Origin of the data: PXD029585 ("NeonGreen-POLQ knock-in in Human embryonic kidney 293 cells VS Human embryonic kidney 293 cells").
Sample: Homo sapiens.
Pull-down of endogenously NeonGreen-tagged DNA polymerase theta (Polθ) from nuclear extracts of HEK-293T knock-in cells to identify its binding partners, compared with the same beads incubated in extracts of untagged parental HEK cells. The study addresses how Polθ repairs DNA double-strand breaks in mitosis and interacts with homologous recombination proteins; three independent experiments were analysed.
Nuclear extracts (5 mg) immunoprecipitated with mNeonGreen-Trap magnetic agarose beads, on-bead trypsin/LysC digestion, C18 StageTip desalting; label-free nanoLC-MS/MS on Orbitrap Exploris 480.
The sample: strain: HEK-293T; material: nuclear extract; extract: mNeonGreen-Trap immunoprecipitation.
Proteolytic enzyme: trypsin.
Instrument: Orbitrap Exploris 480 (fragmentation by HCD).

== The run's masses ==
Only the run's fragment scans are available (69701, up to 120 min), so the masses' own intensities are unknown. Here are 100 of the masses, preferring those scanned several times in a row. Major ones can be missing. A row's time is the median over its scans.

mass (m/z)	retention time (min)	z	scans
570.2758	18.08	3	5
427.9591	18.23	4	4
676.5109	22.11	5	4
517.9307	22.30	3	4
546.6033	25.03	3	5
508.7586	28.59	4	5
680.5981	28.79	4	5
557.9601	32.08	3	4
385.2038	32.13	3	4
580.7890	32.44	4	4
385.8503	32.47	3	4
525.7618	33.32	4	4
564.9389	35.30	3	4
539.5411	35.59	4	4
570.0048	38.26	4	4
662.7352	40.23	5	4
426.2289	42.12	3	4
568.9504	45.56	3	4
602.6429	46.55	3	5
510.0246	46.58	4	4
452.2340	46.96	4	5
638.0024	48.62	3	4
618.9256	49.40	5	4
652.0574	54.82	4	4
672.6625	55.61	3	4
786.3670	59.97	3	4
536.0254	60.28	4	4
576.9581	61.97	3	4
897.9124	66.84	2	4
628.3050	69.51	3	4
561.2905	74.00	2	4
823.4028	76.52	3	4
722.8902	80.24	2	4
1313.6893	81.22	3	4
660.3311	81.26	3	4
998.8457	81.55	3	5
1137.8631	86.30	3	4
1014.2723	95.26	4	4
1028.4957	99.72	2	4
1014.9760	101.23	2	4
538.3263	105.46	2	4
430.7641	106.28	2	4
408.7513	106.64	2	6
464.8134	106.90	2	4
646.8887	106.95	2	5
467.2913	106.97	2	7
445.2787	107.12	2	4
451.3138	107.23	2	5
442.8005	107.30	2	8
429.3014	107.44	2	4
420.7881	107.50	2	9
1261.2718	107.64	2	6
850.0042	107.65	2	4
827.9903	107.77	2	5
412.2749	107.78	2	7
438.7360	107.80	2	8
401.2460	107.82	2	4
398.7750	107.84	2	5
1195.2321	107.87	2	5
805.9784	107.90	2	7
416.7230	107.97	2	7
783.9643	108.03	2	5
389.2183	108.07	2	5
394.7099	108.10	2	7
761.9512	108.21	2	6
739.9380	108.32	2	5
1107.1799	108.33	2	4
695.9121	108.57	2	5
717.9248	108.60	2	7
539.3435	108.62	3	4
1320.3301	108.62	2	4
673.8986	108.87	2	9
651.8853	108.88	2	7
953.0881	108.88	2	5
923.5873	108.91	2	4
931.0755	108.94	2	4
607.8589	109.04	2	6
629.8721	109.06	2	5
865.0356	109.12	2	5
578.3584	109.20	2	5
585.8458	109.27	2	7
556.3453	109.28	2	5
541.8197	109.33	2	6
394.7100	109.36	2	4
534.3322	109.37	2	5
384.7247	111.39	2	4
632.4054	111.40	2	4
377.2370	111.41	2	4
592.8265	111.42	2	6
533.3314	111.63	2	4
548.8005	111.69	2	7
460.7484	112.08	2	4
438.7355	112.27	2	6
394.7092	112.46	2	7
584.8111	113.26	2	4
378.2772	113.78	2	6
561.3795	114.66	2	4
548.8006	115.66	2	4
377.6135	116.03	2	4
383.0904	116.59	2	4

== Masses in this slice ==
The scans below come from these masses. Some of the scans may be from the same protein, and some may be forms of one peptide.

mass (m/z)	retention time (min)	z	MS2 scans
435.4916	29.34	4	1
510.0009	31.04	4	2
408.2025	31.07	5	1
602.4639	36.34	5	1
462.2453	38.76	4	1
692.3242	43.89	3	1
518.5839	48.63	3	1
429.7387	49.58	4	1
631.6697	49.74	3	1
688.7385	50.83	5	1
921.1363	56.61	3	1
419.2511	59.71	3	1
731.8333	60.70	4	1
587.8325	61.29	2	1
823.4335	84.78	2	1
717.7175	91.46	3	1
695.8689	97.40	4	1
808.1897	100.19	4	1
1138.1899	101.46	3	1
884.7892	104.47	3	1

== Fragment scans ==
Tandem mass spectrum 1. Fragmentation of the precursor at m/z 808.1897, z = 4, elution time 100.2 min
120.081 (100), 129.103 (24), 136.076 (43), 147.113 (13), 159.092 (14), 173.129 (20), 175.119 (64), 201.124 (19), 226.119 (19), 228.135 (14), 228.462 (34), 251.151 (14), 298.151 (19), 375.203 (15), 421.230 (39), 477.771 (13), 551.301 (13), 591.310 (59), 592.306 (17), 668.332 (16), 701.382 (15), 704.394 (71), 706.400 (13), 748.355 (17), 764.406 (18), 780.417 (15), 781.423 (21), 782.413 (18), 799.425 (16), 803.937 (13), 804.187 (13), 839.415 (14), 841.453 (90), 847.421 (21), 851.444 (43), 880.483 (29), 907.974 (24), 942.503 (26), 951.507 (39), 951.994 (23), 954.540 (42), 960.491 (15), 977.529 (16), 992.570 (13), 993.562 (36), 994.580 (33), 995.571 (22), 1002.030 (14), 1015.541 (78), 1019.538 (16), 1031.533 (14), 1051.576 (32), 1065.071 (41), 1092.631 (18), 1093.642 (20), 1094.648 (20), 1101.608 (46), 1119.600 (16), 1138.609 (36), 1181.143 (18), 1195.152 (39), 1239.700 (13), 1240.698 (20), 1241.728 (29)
Annotation:
mz,ion
175.119,y1
591.310,y5
704.394,y6
841.453,y7
421.230,y7^2
954.540,y8
477.771,y8^2
1101.608,y9
551.301,y9^2
201.124,b2
851.444,b15^2
951.507,b17^2
1015.541,b18^2
1065.071,b19^2
1138.609,b20^2
1195.152,b21^2
880.483,b23^3
799.425,b14-NH3^2
942.503,b17-H2O^2
173.129,a2
803.937,p-NH3^4
228.135,int. QV
251.151,int. LH
375.203,int. QVF
120.081,Imm-F
159.092,Imm-W
804.187,p-NH3^4 13C
Sequence: TVLDRWRESLLSSASLSQVFLHLSTLDR (90%)

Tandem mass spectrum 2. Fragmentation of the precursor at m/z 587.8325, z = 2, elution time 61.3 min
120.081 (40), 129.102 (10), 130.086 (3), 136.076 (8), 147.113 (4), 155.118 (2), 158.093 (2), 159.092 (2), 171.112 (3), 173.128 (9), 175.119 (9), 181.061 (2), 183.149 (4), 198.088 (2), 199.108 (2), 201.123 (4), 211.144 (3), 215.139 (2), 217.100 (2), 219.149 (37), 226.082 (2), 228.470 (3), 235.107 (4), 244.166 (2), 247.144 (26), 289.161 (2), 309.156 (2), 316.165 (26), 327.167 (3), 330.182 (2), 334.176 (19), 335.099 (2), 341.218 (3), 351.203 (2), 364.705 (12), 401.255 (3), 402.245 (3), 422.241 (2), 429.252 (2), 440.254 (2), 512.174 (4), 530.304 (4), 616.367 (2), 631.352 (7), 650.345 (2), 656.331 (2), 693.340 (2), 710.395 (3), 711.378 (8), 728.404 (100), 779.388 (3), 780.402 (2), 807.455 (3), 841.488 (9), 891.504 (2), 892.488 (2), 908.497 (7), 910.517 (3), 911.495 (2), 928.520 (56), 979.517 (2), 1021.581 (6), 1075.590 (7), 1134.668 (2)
Annotation:
mz,ion
175.119,y1
289.161,y2
402.245,y3
530.304,y4
631.352,y5
728.404,y6
364.705,y6^2
841.488,y7
928.520,y8
1075.590,y9
247.144,b2
334.176,b3
158.093,y1-NH3
710.395,y6-H2O
711.378,y6-NH3
910.517,y8-H2O
911.495,y8-NH3
316.165,b3-H2O
429.252,b4-H2O
219.149,a2
173.128,int. SL-CO
183.149,int. LP-CO
201.123,int. SL
211.144,int. LP
235.107,int. FS
309.156,int. PTQ-H2O
327.167,int. PTQ
120.081,Imm-F
Sequence: VFSLPTQLNR (99%)
Looks chimeric with: TPKEEAQSLEDLAGFK [z=3] - y1 147.113, b2 199.108, y3 351.203, y4 422.241, y6 650.345, y7 779.388

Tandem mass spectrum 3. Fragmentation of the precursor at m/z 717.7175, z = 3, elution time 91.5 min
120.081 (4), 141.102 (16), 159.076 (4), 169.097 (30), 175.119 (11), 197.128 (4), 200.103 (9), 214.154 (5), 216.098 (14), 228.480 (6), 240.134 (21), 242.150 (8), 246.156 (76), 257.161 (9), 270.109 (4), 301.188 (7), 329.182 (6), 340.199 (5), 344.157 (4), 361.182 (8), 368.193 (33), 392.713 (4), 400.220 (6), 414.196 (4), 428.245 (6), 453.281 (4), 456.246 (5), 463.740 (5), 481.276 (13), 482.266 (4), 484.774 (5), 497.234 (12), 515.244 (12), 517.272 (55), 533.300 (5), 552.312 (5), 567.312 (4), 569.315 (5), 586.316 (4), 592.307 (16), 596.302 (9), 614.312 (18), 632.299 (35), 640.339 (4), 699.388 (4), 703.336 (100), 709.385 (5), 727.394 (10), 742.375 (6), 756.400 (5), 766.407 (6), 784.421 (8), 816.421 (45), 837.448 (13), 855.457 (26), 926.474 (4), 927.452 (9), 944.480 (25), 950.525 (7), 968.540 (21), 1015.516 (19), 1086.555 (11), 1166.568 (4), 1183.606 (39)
Annotation: -
Sequence: unassigned

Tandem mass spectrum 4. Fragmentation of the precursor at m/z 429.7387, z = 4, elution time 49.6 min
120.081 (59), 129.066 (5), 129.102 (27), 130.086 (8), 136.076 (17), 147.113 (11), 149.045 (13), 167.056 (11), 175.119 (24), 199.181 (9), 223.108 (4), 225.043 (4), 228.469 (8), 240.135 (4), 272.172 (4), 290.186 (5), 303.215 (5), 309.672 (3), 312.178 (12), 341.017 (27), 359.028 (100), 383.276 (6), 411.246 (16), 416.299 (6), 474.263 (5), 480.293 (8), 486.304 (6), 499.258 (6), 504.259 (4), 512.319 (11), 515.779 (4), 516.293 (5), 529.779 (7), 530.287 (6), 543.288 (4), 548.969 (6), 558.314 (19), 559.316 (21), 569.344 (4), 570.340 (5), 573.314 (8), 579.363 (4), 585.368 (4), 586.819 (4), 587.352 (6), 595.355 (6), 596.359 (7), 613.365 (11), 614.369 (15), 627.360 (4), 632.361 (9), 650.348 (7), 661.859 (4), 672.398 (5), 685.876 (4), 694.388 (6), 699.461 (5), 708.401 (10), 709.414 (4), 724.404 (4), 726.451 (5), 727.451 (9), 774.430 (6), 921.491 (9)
Annotation:
mz,ion
147.113,y1
474.263,y4
587.352,y5
724.404,y6
548.969,y14^3
129.066,b2
627.360,b6
685.876,b12^2
129.102,y1-H2O
130.086,y1-NH3
120.081,Imm-F
Sequence: AGTRLQAFFHIQAQK (99%)

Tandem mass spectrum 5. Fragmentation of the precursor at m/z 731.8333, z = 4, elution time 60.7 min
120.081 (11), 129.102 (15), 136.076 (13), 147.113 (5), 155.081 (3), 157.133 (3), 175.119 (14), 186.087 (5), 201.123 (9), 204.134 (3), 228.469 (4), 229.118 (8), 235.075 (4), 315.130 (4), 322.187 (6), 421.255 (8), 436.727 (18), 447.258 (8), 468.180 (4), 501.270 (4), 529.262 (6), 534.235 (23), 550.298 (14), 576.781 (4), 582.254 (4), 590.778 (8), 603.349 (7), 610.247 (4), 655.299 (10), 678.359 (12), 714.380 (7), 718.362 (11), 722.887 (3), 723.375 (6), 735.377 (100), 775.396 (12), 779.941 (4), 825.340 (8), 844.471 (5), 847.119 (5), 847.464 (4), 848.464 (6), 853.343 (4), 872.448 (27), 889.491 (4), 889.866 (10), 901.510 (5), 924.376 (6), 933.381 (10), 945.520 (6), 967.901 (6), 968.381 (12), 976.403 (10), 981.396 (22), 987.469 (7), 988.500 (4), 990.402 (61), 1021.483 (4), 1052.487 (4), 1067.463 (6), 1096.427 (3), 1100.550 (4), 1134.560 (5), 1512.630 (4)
Annotation:
mz,ion
175.119,y1
322.187,y2
421.255,y3
550.298,y4
678.359,y5
735.377,y6
848.464,y7
945.520,y8
229.118,b2
610.247,b5
853.343,b7
968.381,b8
1096.427,b9
1512.630,b13
825.340,b14^2
889.866,b15^2
933.381,b16^2
990.402,b17^2
924.376,b16-H2O^2
981.396,b17-H2O^2
201.123,a2
582.254,a5
186.087,int. GQ
315.130,int. GQE
468.180,int. HESN
120.081,Imm-F
Sequence: VEEDHGWDQESSLHESNPLGQEVFR (99%)

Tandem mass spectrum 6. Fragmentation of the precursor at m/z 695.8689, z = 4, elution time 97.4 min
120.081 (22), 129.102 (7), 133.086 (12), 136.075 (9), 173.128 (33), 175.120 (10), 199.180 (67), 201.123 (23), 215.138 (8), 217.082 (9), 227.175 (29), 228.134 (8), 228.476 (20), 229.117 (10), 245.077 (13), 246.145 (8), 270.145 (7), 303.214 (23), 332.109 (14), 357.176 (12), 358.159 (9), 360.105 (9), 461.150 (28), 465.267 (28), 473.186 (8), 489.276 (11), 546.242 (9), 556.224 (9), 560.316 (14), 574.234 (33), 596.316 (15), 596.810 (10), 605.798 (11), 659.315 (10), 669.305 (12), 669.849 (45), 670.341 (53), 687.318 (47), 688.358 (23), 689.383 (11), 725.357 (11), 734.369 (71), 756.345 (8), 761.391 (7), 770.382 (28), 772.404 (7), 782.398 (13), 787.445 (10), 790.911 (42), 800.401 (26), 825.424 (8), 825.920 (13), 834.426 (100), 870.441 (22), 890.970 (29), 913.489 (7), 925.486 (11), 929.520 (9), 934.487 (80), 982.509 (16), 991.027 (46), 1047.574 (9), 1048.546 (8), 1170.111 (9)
Annotation:
mz,ion
303.214,y2
929.520,y7
465.267,y7^2
596.316,y9^2
669.849,y10^2
734.369,y11^2
790.911,y12^2
834.426,y13^2
890.970,y14^2
934.487,y15^2
991.027,y16^2
1047.574,y17^2
227.175,b2
687.318,b6
800.401,b7
913.489,b8
129.102,y1-H2O
725.357,y11-H2O^2
825.424,y13-H2O^2
825.920,y13-NH3^2
925.486,y15-H2O^2
669.305,b6-H2O
782.398,b7-H2O
982.509,b9-H2O
199.180,a2
772.404,a7
173.128,int. IS-CO
201.123,int. IS
215.138,int. IT
217.082,int. TD
229.117,int. LD
245.077,int. DE
332.109,int. TDD
358.159,int. DEI
360.105,int. DDE
461.150,int. TDDE
473.186,int. DDEI
120.081,Imm-F
Sequence: IITDDEIISLSIEFFDQNRLDRK (99%)

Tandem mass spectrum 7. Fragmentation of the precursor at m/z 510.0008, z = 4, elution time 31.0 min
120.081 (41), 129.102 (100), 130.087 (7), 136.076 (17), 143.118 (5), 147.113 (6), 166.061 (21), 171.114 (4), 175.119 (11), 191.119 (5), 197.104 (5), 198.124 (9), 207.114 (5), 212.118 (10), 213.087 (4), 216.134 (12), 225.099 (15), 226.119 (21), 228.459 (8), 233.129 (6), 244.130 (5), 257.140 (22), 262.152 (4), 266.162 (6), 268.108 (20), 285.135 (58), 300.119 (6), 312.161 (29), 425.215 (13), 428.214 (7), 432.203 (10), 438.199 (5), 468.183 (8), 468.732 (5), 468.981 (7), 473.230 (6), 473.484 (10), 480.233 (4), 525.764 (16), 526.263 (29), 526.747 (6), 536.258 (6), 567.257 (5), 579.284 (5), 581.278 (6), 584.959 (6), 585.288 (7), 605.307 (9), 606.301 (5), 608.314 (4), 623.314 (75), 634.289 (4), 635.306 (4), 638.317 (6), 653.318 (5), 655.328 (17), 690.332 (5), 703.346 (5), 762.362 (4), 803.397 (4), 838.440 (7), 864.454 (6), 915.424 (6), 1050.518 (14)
Annotation:
mz,ion
175.119,y1
262.152,y2
425.215,y3
526.263,y4
623.314,y5
312.161,y5^2
838.440,y7
1050.518,y9
525.764,y9^2
638.317,y11^2
803.397,y14^2
584.959,y15^3
285.135,b2
432.203,b3
762.362,b6
605.307,y5-H2O
581.278,y10-NH3^2
257.140,a2
198.124,int. PQ-CO
213.087,int. PD
216.134,int. SK
226.119,int. PQ
244.130,int. DK
300.119,int. PDS
428.214,int. SDKP
438.199,int. PQPD
120.081,Imm-F
136.076,Imm-Y
585.288,y15^3 13C
Sequence: FHFSDKPQPDSKPTYSR (99%)

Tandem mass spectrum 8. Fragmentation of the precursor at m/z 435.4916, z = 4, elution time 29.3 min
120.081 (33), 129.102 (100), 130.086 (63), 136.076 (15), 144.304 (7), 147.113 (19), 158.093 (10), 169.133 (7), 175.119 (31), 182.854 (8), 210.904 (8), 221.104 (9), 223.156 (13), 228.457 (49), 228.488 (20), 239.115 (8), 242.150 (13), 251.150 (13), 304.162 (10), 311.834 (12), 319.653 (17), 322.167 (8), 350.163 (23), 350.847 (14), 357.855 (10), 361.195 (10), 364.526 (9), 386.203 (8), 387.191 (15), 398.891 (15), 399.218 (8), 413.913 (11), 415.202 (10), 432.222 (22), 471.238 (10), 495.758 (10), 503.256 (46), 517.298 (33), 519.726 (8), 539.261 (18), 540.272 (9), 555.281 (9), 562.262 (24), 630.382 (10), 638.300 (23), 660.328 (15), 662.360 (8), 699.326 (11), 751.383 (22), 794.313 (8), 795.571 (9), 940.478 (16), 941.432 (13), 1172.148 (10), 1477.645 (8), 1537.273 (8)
Annotation:
mz,ion
147.113,y1
517.298,y4
630.382,y5
638.300,b6
319.653,b6^2
751.383,b7
129.102,y1-H2O
130.086,y1-NH3
386.203,y3-H2O
387.191,y3-NH3
495.758,b9-H2O^2
Sequence: GHRESALKETLLQEK (90%)

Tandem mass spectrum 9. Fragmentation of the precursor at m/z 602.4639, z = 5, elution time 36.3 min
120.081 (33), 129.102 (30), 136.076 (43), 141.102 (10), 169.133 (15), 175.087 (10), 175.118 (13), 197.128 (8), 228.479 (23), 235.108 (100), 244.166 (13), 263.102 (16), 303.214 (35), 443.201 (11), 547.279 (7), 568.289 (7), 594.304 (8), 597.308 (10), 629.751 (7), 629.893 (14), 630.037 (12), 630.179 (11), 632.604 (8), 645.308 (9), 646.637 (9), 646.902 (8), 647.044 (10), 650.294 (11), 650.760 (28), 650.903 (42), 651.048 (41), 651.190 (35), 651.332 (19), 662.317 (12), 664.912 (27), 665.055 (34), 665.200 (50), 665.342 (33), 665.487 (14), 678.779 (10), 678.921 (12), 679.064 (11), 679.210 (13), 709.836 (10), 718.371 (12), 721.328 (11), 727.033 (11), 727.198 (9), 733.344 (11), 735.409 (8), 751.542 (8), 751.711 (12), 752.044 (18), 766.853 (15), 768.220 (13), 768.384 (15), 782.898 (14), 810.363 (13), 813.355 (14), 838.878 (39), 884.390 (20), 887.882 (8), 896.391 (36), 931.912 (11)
Annotation:
mz,ion
175.118,y1
303.214,y2
547.279,y4
662.317,y5
733.344,y6
645.308,y11^2
709.836,y12^2
766.853,y13^2
810.363,y14^2
838.878,y15^2
896.391,y16^2
931.912,y17^2
263.102,b2
887.882,y16-NH3^2
235.108,a2
443.201,int. YAAH
120.081,Imm-F
136.076,Imm-Y
Sequence: DFYAAHPSADAAN[+0.9840]GSNEDRGEVADEDKR (90%)

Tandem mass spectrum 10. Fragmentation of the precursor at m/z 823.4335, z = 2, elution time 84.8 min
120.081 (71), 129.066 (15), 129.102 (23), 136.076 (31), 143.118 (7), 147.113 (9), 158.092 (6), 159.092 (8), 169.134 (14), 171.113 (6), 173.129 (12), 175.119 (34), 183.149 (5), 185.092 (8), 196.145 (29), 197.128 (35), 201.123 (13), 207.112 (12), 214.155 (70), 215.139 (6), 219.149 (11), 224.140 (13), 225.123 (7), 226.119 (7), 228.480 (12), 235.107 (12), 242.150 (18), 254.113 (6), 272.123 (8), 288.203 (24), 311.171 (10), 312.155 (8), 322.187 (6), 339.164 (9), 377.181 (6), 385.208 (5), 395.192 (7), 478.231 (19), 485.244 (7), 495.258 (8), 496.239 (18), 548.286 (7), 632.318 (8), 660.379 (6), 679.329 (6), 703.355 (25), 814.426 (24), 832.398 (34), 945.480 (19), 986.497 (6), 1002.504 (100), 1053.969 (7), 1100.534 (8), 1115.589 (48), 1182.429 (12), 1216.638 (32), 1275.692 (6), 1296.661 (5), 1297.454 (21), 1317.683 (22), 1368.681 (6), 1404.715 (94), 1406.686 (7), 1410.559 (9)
Annotation:
mz,ion
175.119,y1
322.187,y2
632.318,y4
703.355,y5
832.398,y6
945.480,y7
1002.504,y8
1115.589,y9
1216.638,y10
1317.683,y11
1404.715,y12
242.150,b2
158.092,y1-NH3
224.140,b2-H2O
225.123,b2-NH3
311.171,b3-H2O
312.155,b3-NH3
214.155,a2
814.426,p-H2O^2
143.118,int. LG-CO
171.113,int. LG
173.129,int. IS-CO
197.128,int. TL-H2O
201.123,int. IS
215.139,int. TL
120.081,Imm-F
136.076,Imm-Y
Sequence: QISTTLGIEAFYFR (99%)

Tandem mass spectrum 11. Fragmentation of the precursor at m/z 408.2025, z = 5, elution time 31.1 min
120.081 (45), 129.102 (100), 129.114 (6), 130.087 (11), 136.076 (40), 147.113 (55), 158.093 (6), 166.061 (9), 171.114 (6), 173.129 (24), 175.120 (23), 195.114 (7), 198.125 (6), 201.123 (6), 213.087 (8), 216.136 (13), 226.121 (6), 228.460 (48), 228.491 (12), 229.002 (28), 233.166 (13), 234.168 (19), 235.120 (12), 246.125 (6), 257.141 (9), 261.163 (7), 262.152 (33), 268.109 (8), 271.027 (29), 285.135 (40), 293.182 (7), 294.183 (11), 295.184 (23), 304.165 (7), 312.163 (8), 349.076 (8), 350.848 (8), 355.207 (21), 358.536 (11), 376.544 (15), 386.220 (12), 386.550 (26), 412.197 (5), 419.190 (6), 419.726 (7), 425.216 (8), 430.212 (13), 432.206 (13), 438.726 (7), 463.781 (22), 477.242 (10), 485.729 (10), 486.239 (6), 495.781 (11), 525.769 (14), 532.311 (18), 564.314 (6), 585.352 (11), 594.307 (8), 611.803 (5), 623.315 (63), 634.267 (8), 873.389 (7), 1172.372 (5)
The same neutral mass as scan 7, in a different charge state and at about the same time. Recurring here: that scan's b2, b3, y1, y2, y3, y5, y5^2 and y9^2.
Annotation:
mz,ion
175.120,y1
262.152,y2
425.216,y3
623.315,y5
312.163,y5^2
419.726,y7^2
477.242,y8^2
525.769,y9^2
350.848,y9^3
285.135,b2
432.206,b3
634.267,b5
430.212,b7^2
158.093,y1-NH3
485.729,b8-NH3^2
257.141,a2
120.081,Imm-F
129.114,Imm-R
136.076,Imm-Y
Sequence: FHFSDKPQPDSKPTYSR (99%)

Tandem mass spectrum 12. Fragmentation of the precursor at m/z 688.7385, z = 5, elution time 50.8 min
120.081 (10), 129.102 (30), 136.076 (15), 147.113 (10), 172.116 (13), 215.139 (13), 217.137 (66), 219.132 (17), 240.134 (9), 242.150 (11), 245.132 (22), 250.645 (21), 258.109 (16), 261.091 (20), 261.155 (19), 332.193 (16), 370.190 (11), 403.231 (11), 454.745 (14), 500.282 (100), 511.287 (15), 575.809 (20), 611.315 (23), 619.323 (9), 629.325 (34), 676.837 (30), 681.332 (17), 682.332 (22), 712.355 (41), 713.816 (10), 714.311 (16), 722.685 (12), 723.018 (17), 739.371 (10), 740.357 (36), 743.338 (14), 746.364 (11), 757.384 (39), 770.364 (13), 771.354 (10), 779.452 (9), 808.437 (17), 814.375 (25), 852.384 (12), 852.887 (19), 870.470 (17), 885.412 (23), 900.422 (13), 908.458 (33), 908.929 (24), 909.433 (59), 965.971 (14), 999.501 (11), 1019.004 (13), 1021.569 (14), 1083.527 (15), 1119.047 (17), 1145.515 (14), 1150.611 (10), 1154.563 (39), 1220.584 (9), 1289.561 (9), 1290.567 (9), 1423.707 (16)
Annotation: -
Sequence: unknown

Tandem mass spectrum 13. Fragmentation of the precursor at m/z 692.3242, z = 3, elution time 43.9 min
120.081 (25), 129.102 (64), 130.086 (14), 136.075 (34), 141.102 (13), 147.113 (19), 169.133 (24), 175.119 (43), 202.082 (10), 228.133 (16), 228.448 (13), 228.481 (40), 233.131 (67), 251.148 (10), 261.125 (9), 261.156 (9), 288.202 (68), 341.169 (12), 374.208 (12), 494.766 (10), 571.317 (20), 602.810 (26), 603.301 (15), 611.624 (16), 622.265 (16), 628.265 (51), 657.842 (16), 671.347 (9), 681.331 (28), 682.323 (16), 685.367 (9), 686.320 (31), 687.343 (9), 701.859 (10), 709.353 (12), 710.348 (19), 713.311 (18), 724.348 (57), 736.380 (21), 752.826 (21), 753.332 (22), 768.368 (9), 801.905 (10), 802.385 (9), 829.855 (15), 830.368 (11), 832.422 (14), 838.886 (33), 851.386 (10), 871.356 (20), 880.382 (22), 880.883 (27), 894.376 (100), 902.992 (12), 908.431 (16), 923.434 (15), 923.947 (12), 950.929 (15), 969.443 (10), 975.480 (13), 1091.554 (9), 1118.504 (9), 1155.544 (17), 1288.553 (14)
Annotation:
mz,ion
175.119,y1
288.202,y2
571.317,y5
685.367,y6
832.422,y7
494.766,y8^2
602.810,y10^2
724.348,y13^2
838.886,y16^2
611.624,y17^3
628.265,b6
871.356,b9
622.265,b12^2
752.826,b14^2
829.855,b16^2
894.376,b17^2
950.929,b18^2
830.368,y16-NH3^2
908.431,y17-NH3^2
686.320,p-H2O^3
120.081,Imm-F
753.332,b14^2 13C
Sequence: [+42.0106]-AERGGDGGESERFNPGELR (99%)

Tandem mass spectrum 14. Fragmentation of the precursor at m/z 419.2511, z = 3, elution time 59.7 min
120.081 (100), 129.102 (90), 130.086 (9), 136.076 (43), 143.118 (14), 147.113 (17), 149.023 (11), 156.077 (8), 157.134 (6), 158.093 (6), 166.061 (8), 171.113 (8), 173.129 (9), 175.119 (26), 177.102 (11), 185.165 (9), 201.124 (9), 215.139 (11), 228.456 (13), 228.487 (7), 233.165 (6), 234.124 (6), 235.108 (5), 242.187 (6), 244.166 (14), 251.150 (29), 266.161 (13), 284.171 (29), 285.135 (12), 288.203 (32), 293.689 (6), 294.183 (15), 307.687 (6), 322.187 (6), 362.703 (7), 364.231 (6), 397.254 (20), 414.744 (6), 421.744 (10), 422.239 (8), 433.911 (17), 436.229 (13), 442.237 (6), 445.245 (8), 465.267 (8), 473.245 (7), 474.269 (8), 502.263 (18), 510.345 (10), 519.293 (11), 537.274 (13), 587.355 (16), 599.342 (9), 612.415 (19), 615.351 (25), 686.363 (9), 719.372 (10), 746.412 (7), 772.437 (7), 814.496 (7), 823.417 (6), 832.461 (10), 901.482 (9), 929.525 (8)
Annotation:
mz,ion
147.113,y1
284.171,y2
397.254,y3
510.345,y4
772.437,y6
901.482,y7
242.187,b2
599.342,b5
746.412,b6
129.102,y1-H2O
130.086,y1-NH3
266.161,y2-H2O
442.237,y7-H2O^2
421.744,b7-NH3^2
120.081,Imm-F
Sequence: LKIEDFILHK (99%)

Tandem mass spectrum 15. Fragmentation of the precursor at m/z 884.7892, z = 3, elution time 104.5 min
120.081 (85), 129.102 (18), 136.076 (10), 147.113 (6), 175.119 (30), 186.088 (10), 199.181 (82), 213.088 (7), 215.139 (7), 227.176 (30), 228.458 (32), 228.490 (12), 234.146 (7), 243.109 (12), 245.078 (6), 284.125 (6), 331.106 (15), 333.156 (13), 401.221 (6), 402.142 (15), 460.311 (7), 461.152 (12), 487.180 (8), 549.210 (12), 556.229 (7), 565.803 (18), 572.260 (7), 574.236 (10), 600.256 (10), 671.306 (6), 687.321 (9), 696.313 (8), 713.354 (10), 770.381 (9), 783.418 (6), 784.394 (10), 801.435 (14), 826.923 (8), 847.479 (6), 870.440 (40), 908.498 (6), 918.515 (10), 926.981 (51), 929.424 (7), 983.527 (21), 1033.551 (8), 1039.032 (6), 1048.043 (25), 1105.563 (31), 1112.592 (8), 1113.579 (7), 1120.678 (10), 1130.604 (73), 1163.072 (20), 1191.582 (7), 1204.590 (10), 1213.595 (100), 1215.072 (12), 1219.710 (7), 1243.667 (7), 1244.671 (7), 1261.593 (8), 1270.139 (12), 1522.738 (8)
Compared with scan 6, the neutral mass is about 128.10 Da lighter. Recurring here: that scan's b2 and b6. Moved by the same mass, divided by the ion's charge: that scan's y2 to 175.119 (y1 here), y7 to 801.435 (y6 here), y7^2 to 401.221 (y6^2 here), y13^2 to 770.381 (y12^2 here), y14^2 to 826.923 (y13^2 here).
Annotation:
mz,ion
175.119,y1
801.435,y6
401.221,y6^2
770.381,y12^2
826.923,y13^2
870.440,y14^2
926.981,y15^2
983.527,y16^2
1048.043,y17^2
1105.563,y18^2
1163.072,y19^2
1213.595,y20^2
1270.139,y21^2
227.176,b2
687.321,b6
783.418,y6-H2O
1522.738,y12-NH3
1039.032,y17-H2O^2
1204.590,y20-H2O^2
199.181,a2
215.139,int. IT
243.109,int. QN
245.078,int. DE
461.152,int. TDDE
120.081,Imm-F
Sequence: IITDDEIISLSIEFFDQNRLDR (99%)

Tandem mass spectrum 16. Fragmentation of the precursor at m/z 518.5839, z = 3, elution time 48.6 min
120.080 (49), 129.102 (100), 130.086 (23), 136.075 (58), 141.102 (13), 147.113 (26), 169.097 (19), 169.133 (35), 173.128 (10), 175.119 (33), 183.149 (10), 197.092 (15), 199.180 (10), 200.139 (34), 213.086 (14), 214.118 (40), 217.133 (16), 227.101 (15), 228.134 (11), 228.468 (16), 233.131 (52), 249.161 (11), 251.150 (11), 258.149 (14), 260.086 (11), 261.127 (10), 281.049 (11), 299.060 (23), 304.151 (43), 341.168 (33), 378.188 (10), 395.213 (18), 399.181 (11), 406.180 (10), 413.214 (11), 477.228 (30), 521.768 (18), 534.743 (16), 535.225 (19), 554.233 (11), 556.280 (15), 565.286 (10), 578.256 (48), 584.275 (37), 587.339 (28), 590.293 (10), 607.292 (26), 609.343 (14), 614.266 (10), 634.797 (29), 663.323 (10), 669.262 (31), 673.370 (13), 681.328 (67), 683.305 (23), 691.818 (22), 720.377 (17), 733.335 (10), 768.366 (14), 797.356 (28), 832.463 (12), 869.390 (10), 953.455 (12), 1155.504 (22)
Annotation: -
Sequence: no confident match

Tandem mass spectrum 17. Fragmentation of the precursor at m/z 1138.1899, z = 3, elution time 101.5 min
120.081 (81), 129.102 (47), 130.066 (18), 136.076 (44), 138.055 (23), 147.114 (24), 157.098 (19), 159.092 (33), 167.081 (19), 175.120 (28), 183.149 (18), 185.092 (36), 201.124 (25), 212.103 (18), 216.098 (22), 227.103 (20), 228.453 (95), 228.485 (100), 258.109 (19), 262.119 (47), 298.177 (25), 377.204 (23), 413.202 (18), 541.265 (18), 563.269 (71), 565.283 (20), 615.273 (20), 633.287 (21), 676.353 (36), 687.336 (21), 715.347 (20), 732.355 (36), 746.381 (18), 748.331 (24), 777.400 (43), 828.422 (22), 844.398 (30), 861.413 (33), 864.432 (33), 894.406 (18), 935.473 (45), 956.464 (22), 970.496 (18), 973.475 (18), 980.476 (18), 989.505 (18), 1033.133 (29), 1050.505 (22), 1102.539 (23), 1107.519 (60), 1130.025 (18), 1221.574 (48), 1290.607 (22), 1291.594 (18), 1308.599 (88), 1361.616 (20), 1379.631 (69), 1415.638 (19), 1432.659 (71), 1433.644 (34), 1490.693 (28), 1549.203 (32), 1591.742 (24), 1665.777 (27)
Annotation:
mz,ion
147.114,y1
377.204,y3
563.269,y5
676.353,y6
777.400,y7
864.432,y8
935.473,y9
1050.505,y10
1107.519,y11
1221.574,y12
1308.599,y13
1379.631,y14
1665.777,y17
262.119,b2
633.287,b5
732.355,b6
1102.539,b9
129.102,y1-H2O
1361.616,y14-H2O
615.273,b5-H2O
828.422,b7-NH3
956.464,b8-NH3
258.109,int. QE
120.081,Imm-F
159.092,Imm-W
Sequence: FNLEEVLQEWEAEQGTQASNGDASTLGEETK with an M+2 precursor (98%)

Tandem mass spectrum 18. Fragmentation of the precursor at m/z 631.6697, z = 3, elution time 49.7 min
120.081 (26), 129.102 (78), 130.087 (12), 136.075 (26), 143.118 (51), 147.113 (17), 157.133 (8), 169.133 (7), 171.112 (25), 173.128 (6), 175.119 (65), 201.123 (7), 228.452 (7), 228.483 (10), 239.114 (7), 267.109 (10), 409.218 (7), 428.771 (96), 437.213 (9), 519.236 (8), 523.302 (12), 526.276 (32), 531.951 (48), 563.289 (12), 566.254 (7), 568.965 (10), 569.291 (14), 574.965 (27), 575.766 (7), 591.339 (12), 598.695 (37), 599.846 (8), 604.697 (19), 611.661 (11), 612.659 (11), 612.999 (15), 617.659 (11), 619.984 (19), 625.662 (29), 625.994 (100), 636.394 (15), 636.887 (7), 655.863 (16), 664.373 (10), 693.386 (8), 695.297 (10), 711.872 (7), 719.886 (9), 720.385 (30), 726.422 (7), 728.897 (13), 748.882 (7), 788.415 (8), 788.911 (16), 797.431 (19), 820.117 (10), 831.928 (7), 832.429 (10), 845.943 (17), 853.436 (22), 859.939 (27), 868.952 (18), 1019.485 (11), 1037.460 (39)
Annotation:
mz,ion
175.119,y1
428.771,y7^2
664.373,y11^2
728.897,y12^2
797.431,y13^2
531.951,y13^3
574.965,y14^3
612.659,y15^3
171.112,b2
437.213,b4
566.254,b5
695.297,b6
1037.460,b9
519.236,b9^2
859.939,b15^2
726.422,y6-NH3
591.339,y10-NH3^2
655.863,y11-NH3^2
719.886,y12-H2O^2
720.385,y12-NH3^2
788.415,y13-H2O^2
788.911,y13-NH3^2
853.436,y14-NH3^2
143.118,a2
409.218,a4
625.662,p-H2O^3
625.994,p-NH3^3
239.114,int. EH-CO
267.109,int. EH
612.999,y15^3 13C
Sequence: GLEHEEARDLLGRLER (90%)

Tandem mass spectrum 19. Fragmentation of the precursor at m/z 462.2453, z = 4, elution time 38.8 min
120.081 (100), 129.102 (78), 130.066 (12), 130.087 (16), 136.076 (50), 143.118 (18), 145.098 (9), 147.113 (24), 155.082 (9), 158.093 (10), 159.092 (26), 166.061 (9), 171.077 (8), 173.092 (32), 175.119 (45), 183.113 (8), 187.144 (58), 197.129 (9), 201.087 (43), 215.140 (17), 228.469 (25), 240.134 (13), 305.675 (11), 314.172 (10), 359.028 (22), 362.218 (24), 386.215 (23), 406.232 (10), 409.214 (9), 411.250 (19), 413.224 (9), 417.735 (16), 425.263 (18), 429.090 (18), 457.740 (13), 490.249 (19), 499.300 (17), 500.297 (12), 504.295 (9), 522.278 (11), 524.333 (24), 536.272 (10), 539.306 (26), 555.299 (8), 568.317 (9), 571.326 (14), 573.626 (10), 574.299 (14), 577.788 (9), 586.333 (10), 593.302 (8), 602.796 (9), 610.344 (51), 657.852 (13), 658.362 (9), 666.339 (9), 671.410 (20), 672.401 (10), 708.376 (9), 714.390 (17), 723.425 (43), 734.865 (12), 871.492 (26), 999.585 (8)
Annotation:
mz,ion
147.113,y1
871.492,y7
999.585,y8
500.297,y8^2
657.852,y10^2
708.376,y11^2
215.140,b2
129.102,y1-H2O
130.087,y1-NH3
197.129,b2-H2O
187.144,a2
457.740,p-H2O^4
159.092,Imm-W
Sequence: TLESTWEKPQELKEK (90%)

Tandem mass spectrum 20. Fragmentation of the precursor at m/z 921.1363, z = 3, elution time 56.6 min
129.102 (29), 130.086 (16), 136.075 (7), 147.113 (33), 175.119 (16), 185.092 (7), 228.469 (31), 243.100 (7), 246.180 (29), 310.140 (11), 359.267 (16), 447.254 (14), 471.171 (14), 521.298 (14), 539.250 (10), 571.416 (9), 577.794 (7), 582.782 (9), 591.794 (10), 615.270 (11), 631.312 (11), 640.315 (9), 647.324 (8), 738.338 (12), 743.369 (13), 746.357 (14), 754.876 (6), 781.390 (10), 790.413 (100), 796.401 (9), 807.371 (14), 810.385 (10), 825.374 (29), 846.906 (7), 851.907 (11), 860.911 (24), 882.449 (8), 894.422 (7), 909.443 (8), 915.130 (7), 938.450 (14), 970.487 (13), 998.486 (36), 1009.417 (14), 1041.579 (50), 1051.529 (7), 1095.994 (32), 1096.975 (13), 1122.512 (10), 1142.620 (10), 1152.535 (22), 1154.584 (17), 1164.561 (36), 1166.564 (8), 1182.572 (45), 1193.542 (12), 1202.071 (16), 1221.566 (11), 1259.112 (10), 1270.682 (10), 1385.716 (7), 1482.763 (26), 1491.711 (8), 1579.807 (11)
Annotation:
mz,ion
147.113,y1
246.180,y2
359.267,y3
571.416,y5
1041.579,y9
521.298,y9^2
1142.620,y10
1270.682,y11
1385.716,y12
1482.763,y13
1579.807,y14
790.413,y14^2
882.449,y16^2
243.100,b2
615.270,b5
743.369,b6
998.486,b9
1182.572,b11
591.794,b11^2
640.315,b12^2
1491.711,b14
746.357,b14^2
810.385,b15^2
860.911,b16^2
909.443,b17^2
1095.994,b20^2
1152.535,b21^2
1202.071,b22^2
129.102,y1-H2O
130.086,y1-NH3
1164.561,b11-H2O
582.782,b11-H2O^2
631.312,b12-H2O^2
851.907,b16-H2O^2
1193.542,b22-NH3^2
970.487,a9
1154.584,a11
915.130,p-H2O^3
185.092,int. PS
310.140,int. PPD
471.171,int. PEED
Sequence: [+42.0106]-AEESRKPSAPSPPDQTPEEDLVIVK (99%)

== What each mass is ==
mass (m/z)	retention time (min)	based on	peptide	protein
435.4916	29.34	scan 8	GHRESALKETLLQEK	BAZ1A
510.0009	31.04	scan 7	FHFSDKPQPDSKPTYSR	BAZ1A
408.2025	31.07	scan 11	FHFSDKPQPDSKPTYSR	BAZ1A
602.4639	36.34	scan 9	DFYAAHPSADAAN[+0.9840]GSNEDRGEVADEDKR	BMI1
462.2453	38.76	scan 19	TLESTWEKPQELKEK	TCERG1
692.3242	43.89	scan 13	[+42.0106]-AERGGDGGESERFNPGELR	TCERG1
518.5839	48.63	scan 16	unknown	-
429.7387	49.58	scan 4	AGTRLQAFFHIQAQK	BAZ1A
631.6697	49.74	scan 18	GLEHEEARDLLGRLER	ZKSCAN8
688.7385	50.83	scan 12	unknown	-
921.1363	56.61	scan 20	[+42.0106]-AEESRKPSAPSPPDQTPEEDLVIVK	ZKSCAN8
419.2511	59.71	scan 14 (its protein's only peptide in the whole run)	LKIEDFILHK	PRKCQ (rests on one peptide)
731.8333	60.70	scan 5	VEEDHGWDQESSLHESNPLGQEVFR	ZKSCAN8
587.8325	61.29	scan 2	VFSLPTQLNR	ZNF780A
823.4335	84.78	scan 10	QISTTLGIEAFYFR	ZNF780A
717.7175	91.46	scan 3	unknown	-
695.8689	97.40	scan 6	IITDDEIISLSIEFFDQNRLDRK	BMI1
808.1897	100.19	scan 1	TVLDRWRESLLSSASLSQVFLHLSTLDR	BAZ1A
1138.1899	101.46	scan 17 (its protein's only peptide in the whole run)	FNLEEVLQEWEAEQGTQASNGDASTLGEETK with an M+2 precursor	RCOR3 (rests on one peptide)
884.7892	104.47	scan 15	IITDDEIISLSIEFFDQNRLDR	BMI1

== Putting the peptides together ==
- Scans 1, 4, 7, 8 and 11: 4 peptides of Bromodomain adjacent to zinc finger domain protein 1A (BAZ1A, Q9NRL2). These scans cover residues 912-926, 941-957, 1111-1138 and 1518-1532 of its 1556 residues.
- Scans 2 and 10: 2 peptides of Zinc finger protein 780A (ZNF780A, O75290). These scans cover residues 106-119 and 621-630 of its 641 residues.
- Scans 5, 18 and 20: 3 peptides of Zinc finger protein with KRAB and SCAN domains 8 (ZKSCAN8, Q15776). These scans cover residues 2-51 and 296-311 of its 578 residues.
- Scans 6, 9 and 15: 3 peptides of Polycomb complex protein BMI-1 (BMI1, P35226). These scans cover residues 96-146 of its 326 residues.
- Scans 13 and 19: 2 peptides of Transcription elongation regulator 1 (TCERG1, O14776). These scans cover residues 2-20 and 452-466 of its 1098 residues.